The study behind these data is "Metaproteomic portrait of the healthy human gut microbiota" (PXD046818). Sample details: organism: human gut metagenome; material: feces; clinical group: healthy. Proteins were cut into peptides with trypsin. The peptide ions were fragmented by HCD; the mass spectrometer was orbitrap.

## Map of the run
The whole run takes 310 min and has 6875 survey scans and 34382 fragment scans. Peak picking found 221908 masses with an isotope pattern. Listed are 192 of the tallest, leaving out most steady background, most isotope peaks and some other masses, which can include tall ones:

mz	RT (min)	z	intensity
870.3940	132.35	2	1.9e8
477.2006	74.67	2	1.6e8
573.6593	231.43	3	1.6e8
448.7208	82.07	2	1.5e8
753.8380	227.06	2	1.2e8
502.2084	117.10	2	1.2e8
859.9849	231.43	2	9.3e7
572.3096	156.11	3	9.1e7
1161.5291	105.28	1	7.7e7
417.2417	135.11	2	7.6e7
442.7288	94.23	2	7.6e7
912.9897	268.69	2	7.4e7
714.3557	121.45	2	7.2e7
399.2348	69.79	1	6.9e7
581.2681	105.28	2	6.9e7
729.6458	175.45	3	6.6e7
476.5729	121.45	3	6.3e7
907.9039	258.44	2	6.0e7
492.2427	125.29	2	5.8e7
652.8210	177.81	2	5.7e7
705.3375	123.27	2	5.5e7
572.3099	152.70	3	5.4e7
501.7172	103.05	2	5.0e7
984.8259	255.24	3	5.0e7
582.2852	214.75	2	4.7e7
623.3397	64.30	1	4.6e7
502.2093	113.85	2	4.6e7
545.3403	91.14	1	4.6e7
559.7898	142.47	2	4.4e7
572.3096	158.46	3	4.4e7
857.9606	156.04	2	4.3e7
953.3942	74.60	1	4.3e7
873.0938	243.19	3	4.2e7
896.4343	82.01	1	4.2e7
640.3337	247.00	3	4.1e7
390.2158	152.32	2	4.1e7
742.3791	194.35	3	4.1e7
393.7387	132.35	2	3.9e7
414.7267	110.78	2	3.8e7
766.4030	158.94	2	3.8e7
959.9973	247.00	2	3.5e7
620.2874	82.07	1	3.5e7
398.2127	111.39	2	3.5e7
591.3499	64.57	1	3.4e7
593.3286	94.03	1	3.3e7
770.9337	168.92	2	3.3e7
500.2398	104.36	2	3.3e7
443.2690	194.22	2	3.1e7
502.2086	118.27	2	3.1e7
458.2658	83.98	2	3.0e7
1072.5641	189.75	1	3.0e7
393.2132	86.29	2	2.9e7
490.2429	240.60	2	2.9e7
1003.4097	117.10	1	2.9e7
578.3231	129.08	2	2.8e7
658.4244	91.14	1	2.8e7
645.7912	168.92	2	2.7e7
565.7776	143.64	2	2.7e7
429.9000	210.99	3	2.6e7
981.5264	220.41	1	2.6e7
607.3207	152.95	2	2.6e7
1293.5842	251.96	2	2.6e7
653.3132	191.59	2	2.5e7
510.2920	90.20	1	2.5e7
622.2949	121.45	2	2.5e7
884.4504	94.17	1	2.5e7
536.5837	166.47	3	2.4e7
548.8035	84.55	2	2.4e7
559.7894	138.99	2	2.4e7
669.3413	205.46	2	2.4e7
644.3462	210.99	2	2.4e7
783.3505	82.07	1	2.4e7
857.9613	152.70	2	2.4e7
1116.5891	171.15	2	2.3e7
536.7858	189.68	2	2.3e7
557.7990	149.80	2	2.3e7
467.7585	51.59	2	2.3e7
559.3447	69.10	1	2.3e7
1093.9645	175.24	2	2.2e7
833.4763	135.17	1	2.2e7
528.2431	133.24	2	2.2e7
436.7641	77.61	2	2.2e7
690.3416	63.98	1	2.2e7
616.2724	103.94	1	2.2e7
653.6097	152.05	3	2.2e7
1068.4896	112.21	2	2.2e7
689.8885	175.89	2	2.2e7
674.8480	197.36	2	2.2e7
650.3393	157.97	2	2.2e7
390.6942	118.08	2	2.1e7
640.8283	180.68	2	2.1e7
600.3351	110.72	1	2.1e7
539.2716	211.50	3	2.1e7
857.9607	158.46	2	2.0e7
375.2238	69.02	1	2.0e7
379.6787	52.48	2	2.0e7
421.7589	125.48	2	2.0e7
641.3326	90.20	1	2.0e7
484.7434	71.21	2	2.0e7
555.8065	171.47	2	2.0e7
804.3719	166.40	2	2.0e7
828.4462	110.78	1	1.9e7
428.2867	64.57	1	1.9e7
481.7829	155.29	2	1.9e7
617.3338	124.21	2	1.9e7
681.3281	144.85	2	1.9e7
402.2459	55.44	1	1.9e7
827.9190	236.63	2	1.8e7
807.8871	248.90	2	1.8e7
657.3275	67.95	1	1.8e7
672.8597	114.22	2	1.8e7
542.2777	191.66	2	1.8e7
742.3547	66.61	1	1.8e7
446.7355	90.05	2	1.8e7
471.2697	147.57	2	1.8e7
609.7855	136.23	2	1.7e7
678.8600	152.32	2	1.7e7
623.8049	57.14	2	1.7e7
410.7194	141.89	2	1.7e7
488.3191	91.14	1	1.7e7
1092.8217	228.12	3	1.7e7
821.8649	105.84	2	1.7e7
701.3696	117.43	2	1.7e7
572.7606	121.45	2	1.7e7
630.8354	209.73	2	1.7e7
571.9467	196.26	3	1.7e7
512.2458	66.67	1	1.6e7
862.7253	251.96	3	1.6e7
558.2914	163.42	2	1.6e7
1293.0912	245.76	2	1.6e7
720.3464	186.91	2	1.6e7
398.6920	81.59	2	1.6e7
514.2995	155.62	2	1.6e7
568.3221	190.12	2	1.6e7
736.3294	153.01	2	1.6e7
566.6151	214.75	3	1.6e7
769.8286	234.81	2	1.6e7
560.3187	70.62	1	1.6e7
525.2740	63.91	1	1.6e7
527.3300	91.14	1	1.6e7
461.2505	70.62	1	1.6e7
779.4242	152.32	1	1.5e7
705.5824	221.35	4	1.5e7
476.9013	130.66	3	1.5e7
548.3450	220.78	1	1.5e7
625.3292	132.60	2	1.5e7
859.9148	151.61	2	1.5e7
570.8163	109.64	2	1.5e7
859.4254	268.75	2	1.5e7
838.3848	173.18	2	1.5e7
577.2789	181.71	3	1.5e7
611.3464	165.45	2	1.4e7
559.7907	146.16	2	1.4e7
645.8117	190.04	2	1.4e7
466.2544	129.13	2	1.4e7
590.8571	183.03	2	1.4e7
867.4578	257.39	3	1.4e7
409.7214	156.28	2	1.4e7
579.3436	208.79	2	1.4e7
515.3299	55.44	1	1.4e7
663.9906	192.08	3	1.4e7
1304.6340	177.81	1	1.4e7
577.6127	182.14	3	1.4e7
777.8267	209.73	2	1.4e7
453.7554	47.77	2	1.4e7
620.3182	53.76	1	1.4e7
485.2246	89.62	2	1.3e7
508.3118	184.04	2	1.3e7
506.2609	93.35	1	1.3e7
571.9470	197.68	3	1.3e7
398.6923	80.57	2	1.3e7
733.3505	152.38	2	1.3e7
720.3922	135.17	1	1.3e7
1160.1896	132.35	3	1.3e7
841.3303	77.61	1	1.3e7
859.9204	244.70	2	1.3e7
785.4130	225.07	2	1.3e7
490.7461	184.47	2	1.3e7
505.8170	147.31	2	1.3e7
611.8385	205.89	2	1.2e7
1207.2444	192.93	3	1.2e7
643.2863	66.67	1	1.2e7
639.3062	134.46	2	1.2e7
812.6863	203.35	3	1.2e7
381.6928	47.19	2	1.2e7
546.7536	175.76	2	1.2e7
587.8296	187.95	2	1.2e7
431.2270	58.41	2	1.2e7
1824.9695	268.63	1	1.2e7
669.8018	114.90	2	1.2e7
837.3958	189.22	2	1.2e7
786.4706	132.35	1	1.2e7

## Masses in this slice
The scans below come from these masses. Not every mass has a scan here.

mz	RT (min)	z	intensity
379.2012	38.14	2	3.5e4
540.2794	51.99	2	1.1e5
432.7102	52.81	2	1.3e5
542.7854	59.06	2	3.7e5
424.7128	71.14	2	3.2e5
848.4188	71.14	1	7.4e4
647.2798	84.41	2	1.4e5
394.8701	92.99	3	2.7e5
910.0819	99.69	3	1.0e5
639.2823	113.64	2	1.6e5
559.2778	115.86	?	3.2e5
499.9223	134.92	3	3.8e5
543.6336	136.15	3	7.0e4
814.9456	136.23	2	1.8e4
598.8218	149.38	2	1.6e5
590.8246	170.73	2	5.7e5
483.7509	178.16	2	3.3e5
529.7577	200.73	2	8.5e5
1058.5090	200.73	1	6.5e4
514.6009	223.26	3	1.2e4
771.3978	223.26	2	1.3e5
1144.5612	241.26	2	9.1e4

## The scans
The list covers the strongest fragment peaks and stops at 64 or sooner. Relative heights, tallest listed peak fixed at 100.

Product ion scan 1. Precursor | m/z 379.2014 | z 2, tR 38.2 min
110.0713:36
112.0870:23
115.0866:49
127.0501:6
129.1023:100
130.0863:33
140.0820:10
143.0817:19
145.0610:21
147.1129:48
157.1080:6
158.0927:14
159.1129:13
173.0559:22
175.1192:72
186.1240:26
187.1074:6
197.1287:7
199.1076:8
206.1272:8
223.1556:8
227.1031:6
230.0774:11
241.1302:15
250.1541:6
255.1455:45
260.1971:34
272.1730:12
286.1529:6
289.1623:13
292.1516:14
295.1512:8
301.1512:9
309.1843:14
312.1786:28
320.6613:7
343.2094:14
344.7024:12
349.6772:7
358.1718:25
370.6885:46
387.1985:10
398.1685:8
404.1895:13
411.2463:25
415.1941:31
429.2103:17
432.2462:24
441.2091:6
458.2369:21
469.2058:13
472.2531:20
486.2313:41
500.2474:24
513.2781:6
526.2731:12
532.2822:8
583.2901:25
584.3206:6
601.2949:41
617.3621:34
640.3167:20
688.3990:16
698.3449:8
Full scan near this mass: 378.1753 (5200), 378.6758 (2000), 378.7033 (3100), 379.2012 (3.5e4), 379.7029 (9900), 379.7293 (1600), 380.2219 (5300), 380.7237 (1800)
Assigned peaks: no ion series assigned
Putative peptide: none found

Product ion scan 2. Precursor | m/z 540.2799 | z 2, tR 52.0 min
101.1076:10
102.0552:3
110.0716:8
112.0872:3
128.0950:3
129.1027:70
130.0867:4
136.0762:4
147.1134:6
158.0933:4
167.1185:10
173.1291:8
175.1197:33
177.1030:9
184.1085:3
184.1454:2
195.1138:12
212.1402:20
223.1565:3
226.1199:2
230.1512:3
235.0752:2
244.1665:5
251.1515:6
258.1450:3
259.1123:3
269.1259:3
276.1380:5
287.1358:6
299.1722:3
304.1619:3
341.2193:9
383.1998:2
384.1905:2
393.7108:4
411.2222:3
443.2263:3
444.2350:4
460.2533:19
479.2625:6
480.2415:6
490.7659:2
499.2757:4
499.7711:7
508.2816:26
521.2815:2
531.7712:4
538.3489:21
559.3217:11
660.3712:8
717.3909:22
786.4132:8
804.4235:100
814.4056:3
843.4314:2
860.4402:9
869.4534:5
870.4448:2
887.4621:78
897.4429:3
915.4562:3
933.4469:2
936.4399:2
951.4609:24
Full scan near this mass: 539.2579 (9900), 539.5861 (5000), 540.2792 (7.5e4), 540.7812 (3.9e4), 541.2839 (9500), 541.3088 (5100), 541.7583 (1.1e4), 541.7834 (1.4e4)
Assigned peaks:
175.1197	y1 +R
304.1619	y2 +E
460.2533	y4 +GV
559.3217	y5 +V
660.3712	y6 +T
717.3909	y7 +G
804.4235	y8 +S
951.4609	y9 +M[Oxidation]
276.1380	b2 +KM[Oxidation]
158.0933	y1-NH3
287.1358	y2-NH3
443.2263	y4-NH3
786.4132	y8-H2O
393.7108	y8-H2O²⁺
887.4621	y9-CH4SO
933.4469	y9-H2O
212.1402	b2-CH4SO
259.1123	b2-NH3
299.1722	b3-CH4SO
101.1076	a1
508.2816	parent-CH4SO²⁺
531.7712	parent-NH3²⁺
235.0752	internal M[Oxidation]S
258.1450	internal GTV
102.0552	imm. E
112.0872	imm. R-NH3
Putative peptide: KM[Oxidation]SGTVGVER (99%)

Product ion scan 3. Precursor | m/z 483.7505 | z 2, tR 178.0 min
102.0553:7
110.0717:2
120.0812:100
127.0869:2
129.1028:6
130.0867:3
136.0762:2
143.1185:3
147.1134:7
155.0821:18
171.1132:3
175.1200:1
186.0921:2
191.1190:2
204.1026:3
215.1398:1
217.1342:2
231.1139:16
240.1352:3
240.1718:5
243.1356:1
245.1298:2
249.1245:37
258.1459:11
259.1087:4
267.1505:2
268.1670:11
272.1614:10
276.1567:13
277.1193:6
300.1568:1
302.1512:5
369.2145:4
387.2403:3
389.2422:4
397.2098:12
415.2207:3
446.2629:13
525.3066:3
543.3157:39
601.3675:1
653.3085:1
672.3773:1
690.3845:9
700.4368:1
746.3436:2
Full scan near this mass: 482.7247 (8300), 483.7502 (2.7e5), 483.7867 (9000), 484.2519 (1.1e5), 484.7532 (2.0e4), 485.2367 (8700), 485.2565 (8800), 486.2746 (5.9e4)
Assigned peaks:
147.1134	y1 +K
276.1567	y2 +E
389.2422	y3 +I
446.2629	y4 +G
543.3157	y5 +P
272.1614	y5²⁺
690.3845	y6 +F
277.1193	b2 +EF
129.1028	y1-H2O
130.0867	y1-NH3
258.1459	y2-H2O
525.3066	y5-H2O
672.3773	y6-H2O
259.1087	b2-H2O
102.0553	a1
249.1245	a2
127.0869	internal PG-CO
143.1185	internal GI-CO
155.0821	internal PG
171.1132	internal GI
215.1398	internal IE-CO
217.1342	internal FP-CO
243.1356	internal IE
245.1298	internal FP
268.1670	internal PGI
300.1568	internal GIE
302.1512	internal FPG
397.2098	internal PGIE
120.0812	imm. F
Putative peptide: EFFPGIEK (99%)

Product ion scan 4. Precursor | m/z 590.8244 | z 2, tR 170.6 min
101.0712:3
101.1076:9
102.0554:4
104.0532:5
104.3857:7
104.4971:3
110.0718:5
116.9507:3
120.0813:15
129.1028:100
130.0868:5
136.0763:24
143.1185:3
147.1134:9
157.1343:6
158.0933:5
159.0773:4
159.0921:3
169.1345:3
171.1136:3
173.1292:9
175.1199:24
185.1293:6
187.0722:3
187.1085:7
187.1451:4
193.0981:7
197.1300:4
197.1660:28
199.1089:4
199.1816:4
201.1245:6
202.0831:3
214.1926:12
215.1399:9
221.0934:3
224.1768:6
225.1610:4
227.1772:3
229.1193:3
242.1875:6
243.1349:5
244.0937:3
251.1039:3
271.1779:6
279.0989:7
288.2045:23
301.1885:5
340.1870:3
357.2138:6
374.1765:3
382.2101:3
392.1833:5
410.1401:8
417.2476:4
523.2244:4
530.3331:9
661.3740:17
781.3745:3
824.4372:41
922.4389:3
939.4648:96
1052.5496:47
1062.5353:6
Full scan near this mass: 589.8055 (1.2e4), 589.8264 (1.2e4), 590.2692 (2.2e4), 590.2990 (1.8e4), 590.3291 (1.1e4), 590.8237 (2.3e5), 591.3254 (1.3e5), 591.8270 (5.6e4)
Assigned peaks:
175.1199	y1 +R
288.2045	y2 +L
417.2476	y3 +E
661.3740	y5 +IM
824.4372	y6 +Y
939.4648	y7 +D
1052.5496	y8 +L
242.1875	b2 +KL
357.2138	b3 +D
158.0933	y1-NH3
271.1779	y2-NH3
922.4389	y7-NH3
224.1768	b2-H2O
225.1610	b2-NH3
340.1870	b3-NH3
101.1076	a1
214.1926	a2
201.1245	internal LD-CO
215.1399	internal EL-CO
229.1193	internal LD
243.1349	internal EL
251.1039	internal DY-CO
279.0989	internal DY
374.1765	internal IME
392.1833	internal LDY
523.2244	internal DYIM
102.0554	imm. E
104.0532	imm. M
136.0763	imm. Y
Putative peptide: KLDYIMELR (98%)

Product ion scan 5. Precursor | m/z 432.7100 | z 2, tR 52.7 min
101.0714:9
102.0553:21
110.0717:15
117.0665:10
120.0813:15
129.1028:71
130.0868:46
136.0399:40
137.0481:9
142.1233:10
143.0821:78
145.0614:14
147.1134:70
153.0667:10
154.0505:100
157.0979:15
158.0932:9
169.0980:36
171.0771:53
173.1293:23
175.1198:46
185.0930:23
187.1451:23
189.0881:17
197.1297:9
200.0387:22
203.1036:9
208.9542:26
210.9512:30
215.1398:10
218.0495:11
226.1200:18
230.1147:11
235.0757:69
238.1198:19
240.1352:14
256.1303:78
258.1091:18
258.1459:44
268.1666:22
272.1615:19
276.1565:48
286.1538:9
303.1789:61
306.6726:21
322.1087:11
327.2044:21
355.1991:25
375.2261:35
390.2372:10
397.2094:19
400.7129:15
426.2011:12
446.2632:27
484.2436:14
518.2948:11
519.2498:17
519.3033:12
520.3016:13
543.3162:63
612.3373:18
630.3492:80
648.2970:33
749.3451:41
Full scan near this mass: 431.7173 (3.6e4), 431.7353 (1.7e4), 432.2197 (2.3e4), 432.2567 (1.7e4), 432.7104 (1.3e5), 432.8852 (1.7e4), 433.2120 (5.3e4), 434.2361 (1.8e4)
Assigned peaks:
147.1134	y1 +K
276.1565	y2 +E
375.2261	y3 +V
446.2632	y4 +A
543.3162	y5 +P
272.1615	y5²⁺
630.3492	y6 +S
235.0757	b2 +SM[Oxidation]
322.1087	b3 +S
129.1028	y1-H2O
130.0868	y1-NH3
258.1459	y2-H2O
612.3373	y6-H2O
306.6726	y6-H2O²⁺
171.0771	b2-CH4SO
258.1091	b3-CH4SO
426.2011	b5-CH4SO
400.7129	parent-CH4SO²⁺
238.1198	internal SPA-H2O
256.1303	internal SPA
268.1666	internal PAV
355.1991	internal SPAV
397.2094	internal PAVE
102.0553	imm. E
Putative peptide: SM[Oxidation]SPAVEK (99%)

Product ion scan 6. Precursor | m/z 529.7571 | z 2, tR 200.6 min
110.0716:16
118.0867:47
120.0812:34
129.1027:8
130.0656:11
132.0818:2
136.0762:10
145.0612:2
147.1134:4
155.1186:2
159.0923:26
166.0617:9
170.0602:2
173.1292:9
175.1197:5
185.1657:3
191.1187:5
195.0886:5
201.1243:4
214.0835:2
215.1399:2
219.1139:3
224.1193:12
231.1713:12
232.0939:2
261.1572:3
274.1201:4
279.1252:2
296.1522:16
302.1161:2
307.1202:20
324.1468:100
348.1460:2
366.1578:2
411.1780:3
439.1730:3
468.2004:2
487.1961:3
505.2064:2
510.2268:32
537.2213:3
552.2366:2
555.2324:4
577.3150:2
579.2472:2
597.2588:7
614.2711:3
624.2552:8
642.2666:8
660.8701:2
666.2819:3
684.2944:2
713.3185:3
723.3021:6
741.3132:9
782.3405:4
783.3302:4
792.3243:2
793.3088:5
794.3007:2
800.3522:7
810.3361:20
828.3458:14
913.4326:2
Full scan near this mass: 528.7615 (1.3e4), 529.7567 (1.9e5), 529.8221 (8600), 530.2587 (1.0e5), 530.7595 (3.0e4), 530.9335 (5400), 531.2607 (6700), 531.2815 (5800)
Assigned peaks:
118.0867	y1 +V
231.1713	y2 +L
324.1468	b2 +WH
510.2268	b3 +W
597.2588	b4 +S
684.2944	b5 +S
741.3132	b6 +G
828.3458	b7 +S
579.2472	b4-H2O
666.2819	b5-H2O
723.3021	b6-H2O
810.3361	b7-H2O
296.1522	a2
713.3185	a6
800.3522	a7
145.0612	internal SG
173.1292	internal SL-CO
201.1243	internal SL
214.0835	internal SSG-H2O
232.0939	internal SSG
274.1201	internal WS
411.1780	internal HWS
110.0716	imm. H
159.0923	imm. W
Putative peptide: WHWSSGSLV (99%)

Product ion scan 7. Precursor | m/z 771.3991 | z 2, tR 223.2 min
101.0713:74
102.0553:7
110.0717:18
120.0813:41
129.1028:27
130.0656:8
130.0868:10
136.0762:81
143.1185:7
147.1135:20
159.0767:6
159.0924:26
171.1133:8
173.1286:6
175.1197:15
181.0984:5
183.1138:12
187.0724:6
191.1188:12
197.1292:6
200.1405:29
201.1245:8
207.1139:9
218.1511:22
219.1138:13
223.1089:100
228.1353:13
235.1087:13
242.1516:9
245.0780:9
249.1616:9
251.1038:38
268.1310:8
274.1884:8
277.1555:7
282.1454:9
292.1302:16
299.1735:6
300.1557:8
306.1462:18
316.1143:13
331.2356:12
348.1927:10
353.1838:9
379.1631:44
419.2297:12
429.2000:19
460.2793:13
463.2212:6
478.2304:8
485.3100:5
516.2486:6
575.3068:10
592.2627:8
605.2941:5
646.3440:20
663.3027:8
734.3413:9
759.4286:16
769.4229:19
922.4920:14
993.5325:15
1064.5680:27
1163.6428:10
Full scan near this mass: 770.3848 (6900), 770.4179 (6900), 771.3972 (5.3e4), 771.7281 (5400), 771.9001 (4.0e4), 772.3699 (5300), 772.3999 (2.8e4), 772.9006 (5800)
Assigned peaks:
147.1135	y1 +K
218.1511	y2 +A
331.2356	y3 +I
460.2793	y4 +E
575.3068	y5 +D
646.3440	y6 +A
759.4286	y7 +L
922.4920	y8 +Y
993.5325	y9 +A
1064.5680	y10 +A
1163.6428	y11 +V
251.1038	b2 +SY
379.1631	b3 +Q
478.2304	b4 +V
129.1028	y1-H2O
130.0868	y1-NH3
200.1405	y2-H2O
201.1245	y2-NH3
223.1089	a2
143.1185	internal VA-CO
159.0767	internal AD-CO
171.1133	internal VA
187.0724	internal AD
207.1139	internal AY-CO
228.1353	internal QV
235.1087	internal AY
242.1516	internal VAA
245.0780	internal DE
249.1616	internal YL-CO
277.1555	internal YL
292.1302	internal YQ
299.1735	internal QVA
300.1557	internal LAD
306.1462	internal AAY
316.1143	internal ADE
348.1927	internal AYL
419.2297	internal AAYL
429.2000	internal LADE
463.2212	internal YLAD
101.0713	imm. Q
102.0553	imm. E
136.0762	imm. Y
Putative peptide: SYQVAAYLADEIAK (99%)

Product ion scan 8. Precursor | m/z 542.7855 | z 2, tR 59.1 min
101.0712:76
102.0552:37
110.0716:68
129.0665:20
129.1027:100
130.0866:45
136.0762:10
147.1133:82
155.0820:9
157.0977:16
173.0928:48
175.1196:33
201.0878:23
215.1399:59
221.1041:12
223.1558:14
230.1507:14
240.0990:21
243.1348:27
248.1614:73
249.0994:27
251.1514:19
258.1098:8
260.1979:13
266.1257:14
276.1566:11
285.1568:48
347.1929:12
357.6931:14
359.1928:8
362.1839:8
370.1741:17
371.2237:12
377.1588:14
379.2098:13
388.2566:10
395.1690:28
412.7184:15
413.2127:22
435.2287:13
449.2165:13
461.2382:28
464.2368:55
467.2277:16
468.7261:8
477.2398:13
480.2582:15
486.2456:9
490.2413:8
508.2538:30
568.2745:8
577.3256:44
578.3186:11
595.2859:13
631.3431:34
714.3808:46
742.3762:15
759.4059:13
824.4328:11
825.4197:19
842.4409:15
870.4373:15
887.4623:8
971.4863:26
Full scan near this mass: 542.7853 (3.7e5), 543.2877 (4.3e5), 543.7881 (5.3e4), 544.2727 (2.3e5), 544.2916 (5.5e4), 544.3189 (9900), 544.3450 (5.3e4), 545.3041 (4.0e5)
Assigned peaks:
147.1133	y1 +K
248.1614	y2 +T
464.2368	y4 +SE
577.3256	y5 +L
714.3808	y6 +H
357.6931	y6²⁺
842.4409	y7 +Q
971.4863	y8 +E
486.2456	y8²⁺
243.1348	b2 +IE
508.2538	b4 +QH
129.1027	y1-H2O
130.0866	y1-NH3
230.1507	y2-H2O
359.1928	y3-H2O
824.4328	y7-H2O
825.4197	y7-NH3
412.7184	y7-H2O²⁺
413.2127	y7-NH3²⁺
477.2398	y8-H2O²⁺
490.2413	b4-H2O
215.1399	a2
480.2582	a4
223.1558	internal HL-CO
240.0990	internal EQ-H2O
251.1514	internal HL
258.1098	internal EQ
266.1257	internal QH
377.1588	internal EQH-H2O
379.2098	internal QHL
395.1690	internal EQH
467.2277	internal HLSE
101.0712	imm. Q
102.0552	imm. E
110.0716	imm. H
Putative peptide: IEQHLSETK (90%); IEQHISETK (5%)
Mass alone cannot separate the I and L versions.

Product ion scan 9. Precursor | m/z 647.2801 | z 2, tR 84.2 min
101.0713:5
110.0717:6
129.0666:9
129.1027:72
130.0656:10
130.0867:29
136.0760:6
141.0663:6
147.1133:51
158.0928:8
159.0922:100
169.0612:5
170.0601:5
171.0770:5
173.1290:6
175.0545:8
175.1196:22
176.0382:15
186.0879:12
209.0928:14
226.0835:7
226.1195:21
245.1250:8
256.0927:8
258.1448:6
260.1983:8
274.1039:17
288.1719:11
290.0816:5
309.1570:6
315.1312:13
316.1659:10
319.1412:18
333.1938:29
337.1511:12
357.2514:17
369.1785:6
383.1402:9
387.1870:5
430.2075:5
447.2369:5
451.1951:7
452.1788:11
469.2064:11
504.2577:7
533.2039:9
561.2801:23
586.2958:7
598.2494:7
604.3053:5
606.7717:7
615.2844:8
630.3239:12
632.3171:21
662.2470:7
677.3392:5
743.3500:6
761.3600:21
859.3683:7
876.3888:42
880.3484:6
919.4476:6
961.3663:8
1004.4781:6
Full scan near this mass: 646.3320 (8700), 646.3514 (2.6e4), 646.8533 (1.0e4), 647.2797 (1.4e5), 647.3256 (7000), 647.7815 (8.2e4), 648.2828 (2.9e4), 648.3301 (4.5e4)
Assigned peaks:
147.1133	y1 +K
333.1938	y2 +W
447.2369	y3 +N
504.2577	y4 +G
561.2801	y5 +G
632.3171	y6 +A
761.3600	y7 +E
876.3888	y8 +D
1004.4781	y9 +K
176.0382	b1 +[Formyl]-M[Oxidation]
290.0816	b2 +N
533.2039	b4 +KD
662.2470	b5 +E
961.3663	b9
129.1027	y1-H2O
130.0867	y1-NH3
316.1659	y2-NH3
430.2075	y3-NH3
615.2844	y6-NH3
743.3500	y7-H2O
859.3683	y8-NH3
226.0835	b2-CH4SO
469.2064	b4-CH4SO
598.2494	b5-CH4SO
101.0713	internal AG-CO
129.0666	internal AG
186.0879	internal AGG
315.1312	internal EAGG
159.0922	imm. W
Putative peptide: [Formyl]-M[Oxidation]NKDEAGGNWK (90%)

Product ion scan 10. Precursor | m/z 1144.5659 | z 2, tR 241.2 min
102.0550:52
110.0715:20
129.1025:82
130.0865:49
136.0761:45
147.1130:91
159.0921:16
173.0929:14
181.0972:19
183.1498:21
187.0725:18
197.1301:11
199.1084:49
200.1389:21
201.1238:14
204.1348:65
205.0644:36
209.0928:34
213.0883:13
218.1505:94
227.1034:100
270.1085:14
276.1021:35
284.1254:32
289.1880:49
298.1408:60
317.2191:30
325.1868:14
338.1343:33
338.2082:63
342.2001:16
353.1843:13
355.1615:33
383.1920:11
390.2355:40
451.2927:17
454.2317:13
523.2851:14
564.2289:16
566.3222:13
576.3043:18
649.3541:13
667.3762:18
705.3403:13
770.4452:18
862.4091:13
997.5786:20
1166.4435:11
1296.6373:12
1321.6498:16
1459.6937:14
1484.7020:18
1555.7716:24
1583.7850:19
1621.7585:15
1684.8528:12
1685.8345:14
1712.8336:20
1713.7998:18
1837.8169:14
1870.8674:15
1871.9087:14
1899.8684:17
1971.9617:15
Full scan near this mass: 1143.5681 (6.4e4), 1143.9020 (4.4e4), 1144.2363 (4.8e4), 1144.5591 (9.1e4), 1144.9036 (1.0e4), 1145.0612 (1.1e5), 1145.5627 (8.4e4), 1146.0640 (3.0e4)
Assigned peaks:
147.1130	y1 +K
218.1505	y2 +A
289.1880	y3 +A
390.2355	y4 +T
576.3043	y6 +GE
705.3403	y7 +E
1621.7585	y14
1837.8169	y16 +DT
338.2082	b3 +[Gln->pyro-Glu]-QIL
451.2927	b4 +L
566.3222	b5 +D
667.3762	b6 +T
1321.6498	b11
1484.7020	b12 +Y
1583.7850	b13 +V
1712.8336	b14 +E
129.1025	y1-H2O
130.0865	y1-NH3
200.1389	y2-H2O
201.1238	y2-NH3
649.3541	b6-H2O
197.1301	a2
102.0550	imm. E
136.0761	imm. Y
Putative peptide: [Gln->pyro-Glu]-QILLDTYYGRDYVEGETAAK (99%)

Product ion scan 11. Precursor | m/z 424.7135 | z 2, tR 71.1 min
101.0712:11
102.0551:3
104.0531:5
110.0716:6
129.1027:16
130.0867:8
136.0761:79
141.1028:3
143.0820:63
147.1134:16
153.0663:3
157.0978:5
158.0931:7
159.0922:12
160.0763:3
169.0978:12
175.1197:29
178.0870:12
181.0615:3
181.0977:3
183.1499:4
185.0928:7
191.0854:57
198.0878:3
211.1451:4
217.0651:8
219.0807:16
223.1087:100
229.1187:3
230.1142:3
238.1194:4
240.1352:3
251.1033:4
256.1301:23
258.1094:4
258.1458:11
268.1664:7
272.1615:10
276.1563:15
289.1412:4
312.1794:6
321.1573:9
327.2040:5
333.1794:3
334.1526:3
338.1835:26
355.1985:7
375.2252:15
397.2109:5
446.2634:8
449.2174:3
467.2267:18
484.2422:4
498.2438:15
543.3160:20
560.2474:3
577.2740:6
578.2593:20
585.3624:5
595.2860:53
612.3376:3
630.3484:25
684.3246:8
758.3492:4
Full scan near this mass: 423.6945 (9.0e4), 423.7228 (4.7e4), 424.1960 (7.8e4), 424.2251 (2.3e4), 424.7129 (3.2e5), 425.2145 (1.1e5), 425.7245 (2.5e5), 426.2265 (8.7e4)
Compared with scan 5, this peptide measures about 15.99 Da lighter. Shared peaks include scan 5's y1, y2, y3, y4, y5, y5²⁺ and y6. Shifted by that mass: scan 5's b2 to 219.0807.
Assigned peaks:
147.1134	y1 +K
276.1563	y2 +E
375.2252	y3 +V
446.2634	y4 +A
543.3160	y5 +P
272.1615	y5²⁺
630.3484	y6 +S
219.0807	b2 +SM
129.1027	y1-H2O
130.0867	y1-NH3
258.1458	y2-H2O
612.3376	y6-H2O
191.0854	a2
238.1194	internal SPA-H2O
256.1301	internal SPA
268.1664	internal PAV
355.1985	internal SPAV
397.2109	internal PAVE
102.0551	imm. E
104.0531	imm. M
Putative peptide: SMSPAVEK (99%)

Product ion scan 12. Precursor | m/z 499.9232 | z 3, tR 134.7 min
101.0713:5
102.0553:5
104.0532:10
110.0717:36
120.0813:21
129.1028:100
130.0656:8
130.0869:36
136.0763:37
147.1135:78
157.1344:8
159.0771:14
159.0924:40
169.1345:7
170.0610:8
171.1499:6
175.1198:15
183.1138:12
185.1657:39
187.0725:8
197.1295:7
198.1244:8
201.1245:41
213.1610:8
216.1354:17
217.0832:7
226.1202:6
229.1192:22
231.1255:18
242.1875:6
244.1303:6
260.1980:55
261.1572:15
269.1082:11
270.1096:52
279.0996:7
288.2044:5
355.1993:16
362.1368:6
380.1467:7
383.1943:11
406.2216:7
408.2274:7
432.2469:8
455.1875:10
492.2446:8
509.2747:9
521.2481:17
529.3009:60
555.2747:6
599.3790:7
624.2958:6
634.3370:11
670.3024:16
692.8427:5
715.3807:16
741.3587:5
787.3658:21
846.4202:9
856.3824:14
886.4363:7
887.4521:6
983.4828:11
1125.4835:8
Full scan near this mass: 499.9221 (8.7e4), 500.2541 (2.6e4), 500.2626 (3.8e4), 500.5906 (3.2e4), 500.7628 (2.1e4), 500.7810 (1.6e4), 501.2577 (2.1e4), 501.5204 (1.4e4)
Assigned peaks:
147.1135	y1 +K
260.1980	y2 +I
432.2469	y4 +GD
529.3009	y5 +P
715.3807	y6 +W
846.4202	y7 +M
983.4828	y8 +H
492.2446	y8²⁺
692.8427	y12²⁺
229.1192	b2 +LD
129.1028	y1-H2O
130.0869	y1-NH3
242.1875	y2-H2O
634.3370	b6-H2O
383.1943	b7-H2O²⁺
201.1245	a2
159.0771	internal AS
187.0725	internal DA
198.1244	internal SK-H2O
216.1354	internal SK
269.1082	internal HM
270.1096	internal PGD
455.1875	internal HMW
104.0532	imm. M
110.0717	imm. H
159.0924	imm. W
Putative peptide: LDASKHMWPGDIK (50%); IDASKHMWPGDIK (50%)
Mass alone cannot separate the I and L versions.

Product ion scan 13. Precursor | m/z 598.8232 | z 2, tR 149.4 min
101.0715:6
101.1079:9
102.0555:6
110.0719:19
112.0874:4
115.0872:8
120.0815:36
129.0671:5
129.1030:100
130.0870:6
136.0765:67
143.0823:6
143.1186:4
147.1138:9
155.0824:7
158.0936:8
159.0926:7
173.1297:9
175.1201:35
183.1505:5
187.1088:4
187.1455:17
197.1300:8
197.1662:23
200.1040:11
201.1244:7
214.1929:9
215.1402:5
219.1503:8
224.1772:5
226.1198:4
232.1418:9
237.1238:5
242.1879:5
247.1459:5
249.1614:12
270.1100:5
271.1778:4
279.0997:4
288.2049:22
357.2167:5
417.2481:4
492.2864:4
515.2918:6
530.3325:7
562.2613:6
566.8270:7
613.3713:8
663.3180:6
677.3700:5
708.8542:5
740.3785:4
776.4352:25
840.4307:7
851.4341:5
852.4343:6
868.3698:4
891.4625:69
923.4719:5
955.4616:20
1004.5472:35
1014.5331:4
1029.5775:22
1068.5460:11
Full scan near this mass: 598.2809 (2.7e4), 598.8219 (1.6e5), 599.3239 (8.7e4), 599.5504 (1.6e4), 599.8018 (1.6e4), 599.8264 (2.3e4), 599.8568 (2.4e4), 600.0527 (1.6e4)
Relative to scan 4, this peptide measures about 16.00 Da heavier. Recurring here: scan 4's b2, b3, y1, y2 and y3. Shifted by that mass: scan 4's y5 to 677.3700, y6 to 840.4307, y7 to 955.4616, y8 to 1068.5460.
Assigned peaks:
175.1201	y1 +R
288.2049	y2 +L
417.2481	y3 +E
677.3700	y5 +IM[Oxidation]
840.4307	y6 +Y
955.4616	y7 +D
1068.5460	y8 +L
242.1879	b2 +KL
357.2167	b3 +D
158.0936	y1-NH3
271.1778	y2-NH3
613.3713	y5-CH4SO
776.4352	y6-CH4SO
891.4625	y7-CH4SO
1004.5472	y8-CH4SO
224.1772	b2-H2O
101.1079	a1
214.1929	a2
566.8270	parent-CH4SO²⁺
102.0555	imm. E
112.0874	imm. R-NH3
136.0765	imm. Y
Putative peptide: KLDYIM[Oxidation]ELR (99%)

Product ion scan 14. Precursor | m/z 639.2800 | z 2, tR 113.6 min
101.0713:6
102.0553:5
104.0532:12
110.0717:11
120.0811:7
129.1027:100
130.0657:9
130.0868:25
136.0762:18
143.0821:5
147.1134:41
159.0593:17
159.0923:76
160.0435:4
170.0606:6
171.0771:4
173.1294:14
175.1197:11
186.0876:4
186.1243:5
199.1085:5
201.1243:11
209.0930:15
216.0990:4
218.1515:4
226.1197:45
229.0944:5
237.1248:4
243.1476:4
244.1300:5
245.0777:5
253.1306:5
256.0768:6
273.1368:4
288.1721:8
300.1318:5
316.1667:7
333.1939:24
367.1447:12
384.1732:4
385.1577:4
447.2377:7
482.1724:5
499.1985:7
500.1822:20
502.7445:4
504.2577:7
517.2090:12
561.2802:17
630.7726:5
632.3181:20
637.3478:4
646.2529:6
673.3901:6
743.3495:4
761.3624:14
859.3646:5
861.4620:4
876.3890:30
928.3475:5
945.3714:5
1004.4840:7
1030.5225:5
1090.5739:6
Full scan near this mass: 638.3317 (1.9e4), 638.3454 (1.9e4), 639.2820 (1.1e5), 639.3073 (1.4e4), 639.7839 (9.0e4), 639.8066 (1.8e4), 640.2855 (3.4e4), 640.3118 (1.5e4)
Against scan 9, this peptide measures about 16.00 Da lighter. Recurring here: that scan's y2, y3, y4, y5, y6, y7, y8 and y9. Moved by the same mass: that scan's b1 to 160.0435, b4 to 517.2090, b5 to 646.2529, b9 to 945.3714.
Assigned peaks:
147.1134	y1 +K
333.1939	y2 +W
447.2377	y3 +N
504.2577	y4 +G
561.2802	y5 +G
632.3181	y6 +A
761.3624	y7 +E
876.3890	y8 +D
1004.4840	y9 +K
502.7445	y9²⁺
160.0435	b1 +[Formyl]-M
517.2090	b4 +NKD
646.2529	b5 +E
945.3714	b9
129.1027	y1-H2O
130.0868	y1-NH3
316.1667	y2-NH3
743.3495	y7-H2O
859.3646	y8-NH3
256.0768	b2-H2O
384.1732	b3-H2O
385.1577	b3-NH3
499.1985	b4-H2O
500.1822	b4-NH3
928.3475	b9-NH3
630.7726	parent-NH3²⁺
186.0876	internal AGG
229.0944	internal GGN
243.1476	internal NK
244.1300	internal KD
245.0777	internal DE
300.1318	internal AGGN
102.0553	imm. E
104.0532	imm. M
159.0923	imm. W
Putative peptide: [Formyl]-MNKDEAGGNWK (90%)

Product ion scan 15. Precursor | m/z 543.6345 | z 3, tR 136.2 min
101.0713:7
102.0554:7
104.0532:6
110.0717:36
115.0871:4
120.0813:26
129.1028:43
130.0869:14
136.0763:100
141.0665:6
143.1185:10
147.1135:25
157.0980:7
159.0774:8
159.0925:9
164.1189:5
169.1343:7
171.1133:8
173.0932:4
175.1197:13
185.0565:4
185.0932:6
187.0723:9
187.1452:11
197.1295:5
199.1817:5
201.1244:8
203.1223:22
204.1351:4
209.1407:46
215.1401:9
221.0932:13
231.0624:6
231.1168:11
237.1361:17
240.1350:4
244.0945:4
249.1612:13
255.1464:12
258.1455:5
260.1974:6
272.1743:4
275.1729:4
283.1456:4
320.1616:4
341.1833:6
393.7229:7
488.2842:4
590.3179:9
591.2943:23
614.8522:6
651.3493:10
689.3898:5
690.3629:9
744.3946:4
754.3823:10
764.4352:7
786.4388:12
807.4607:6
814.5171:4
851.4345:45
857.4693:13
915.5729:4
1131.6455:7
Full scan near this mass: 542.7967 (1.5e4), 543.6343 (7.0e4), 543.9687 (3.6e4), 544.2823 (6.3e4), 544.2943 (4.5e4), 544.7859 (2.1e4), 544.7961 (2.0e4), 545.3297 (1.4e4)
Assigned peaks:
147.1135	y1 +K
814.5171	y7
915.5729	y8 +T
1131.6455	y10 +SE
614.8522	y11²⁺ +P
187.0723	b2 +AD
129.1028	y1-H2O
130.0869	y1-NH3
159.0774	a2
101.0713	imm. Q
102.0554	imm. E
Putative peptide: ADLTPSETAQLNLKK (85%); anything else (15%)

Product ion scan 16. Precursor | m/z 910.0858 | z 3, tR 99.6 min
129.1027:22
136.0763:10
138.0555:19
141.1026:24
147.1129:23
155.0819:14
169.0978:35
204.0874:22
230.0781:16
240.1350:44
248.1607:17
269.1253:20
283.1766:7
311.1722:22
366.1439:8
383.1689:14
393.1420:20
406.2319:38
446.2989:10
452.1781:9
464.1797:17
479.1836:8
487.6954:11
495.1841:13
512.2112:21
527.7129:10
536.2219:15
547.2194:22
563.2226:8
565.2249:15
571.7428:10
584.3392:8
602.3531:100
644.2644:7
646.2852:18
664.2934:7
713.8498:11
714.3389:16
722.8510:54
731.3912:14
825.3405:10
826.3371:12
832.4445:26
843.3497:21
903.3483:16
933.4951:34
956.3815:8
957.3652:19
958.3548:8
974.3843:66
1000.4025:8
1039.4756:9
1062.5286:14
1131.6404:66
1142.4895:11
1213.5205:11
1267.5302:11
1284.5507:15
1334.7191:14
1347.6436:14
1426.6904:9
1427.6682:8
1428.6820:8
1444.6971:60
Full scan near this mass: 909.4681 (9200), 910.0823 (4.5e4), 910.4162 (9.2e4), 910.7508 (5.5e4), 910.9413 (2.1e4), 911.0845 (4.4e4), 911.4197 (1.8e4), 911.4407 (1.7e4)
Assigned peaks:
147.1129	y1 +K
248.1607	y2 +T
406.2319	y4 +GT
602.3531	y6 +PV
731.3912	y7 +E
832.4445	y8 +T
933.4951	y9 +T
1062.5286	y10 +E
1347.6436	y13 +GNN
1444.6971	y14 +P
722.8510	y14²⁺
644.2644	b6
903.3483	b9 +SGD
452.1781	b9²⁺
974.3843	b10 +A
487.6954	b10²⁺
536.2219	b11²⁺ +P
571.7428	b12²⁺ +A
1213.5205	b13 +A
1284.5507	b14 +A
129.1027	y1-H2O
584.3392	y6-H2O
1426.6904	y14-H2O
1427.6682	y14-NH3
713.8498	y14-H2O²⁺
714.3389	y14-NH3²⁺
512.2112	b5-H2O
956.3815	b10-H2O
957.3652	b10-NH3
479.1836	b10-NH3²⁺
527.7129	b11-NH3²⁺
563.2226	b12-NH3²⁺
1267.5302	b14-NH3
825.3405	b18-NH3²⁺
141.1026	internal AP-CO
155.0819	internal PG
169.0978	internal AP
230.0781	internal DN
240.1350	internal APA
269.1253	internal PGN
311.1722	internal APAA
383.1689	internal PGNN
1428.6820	y14-NH3 M+1
Putative peptide: GDDNKNSGDAPAAAPGNNETTEPVGTTK (99%)

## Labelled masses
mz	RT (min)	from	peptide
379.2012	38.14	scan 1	no label
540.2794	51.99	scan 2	KM[Oxidation]SGTVGVER
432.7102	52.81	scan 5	SM[Oxidation]SPAVEK
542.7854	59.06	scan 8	IEQHLSETK
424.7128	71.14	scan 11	SMSPAVEK
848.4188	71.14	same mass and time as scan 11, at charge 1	SMSPAVEK
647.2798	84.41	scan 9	[Formyl]-M[Oxidation]NKDEAGGNWK
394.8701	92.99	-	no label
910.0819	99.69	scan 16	GDDNKNSGDAPAAAPGNNETTEPVGTTK
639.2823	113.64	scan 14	[Formyl]-MNKDEAGGNWK
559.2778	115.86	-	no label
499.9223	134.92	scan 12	LDASKHMWPGDIK (I or L uncertain)
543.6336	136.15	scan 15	ADLTPSETAQLNLKK
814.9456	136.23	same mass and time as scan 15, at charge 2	ADLTPSETAQLNLKK
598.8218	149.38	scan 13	KLDYIM[Oxidation]ELR
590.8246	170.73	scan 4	KLDYIMELR
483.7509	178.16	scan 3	EFFPGIEK
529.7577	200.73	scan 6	WHWSSGSLV
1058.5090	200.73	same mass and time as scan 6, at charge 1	WHWSSGSLV
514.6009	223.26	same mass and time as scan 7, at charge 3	SYQVAAYLADEIAK
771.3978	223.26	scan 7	SYQVAAYLADEIAK
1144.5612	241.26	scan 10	[Gln->pyro-Glu]-QILLDTYYGRDYVEGETAAK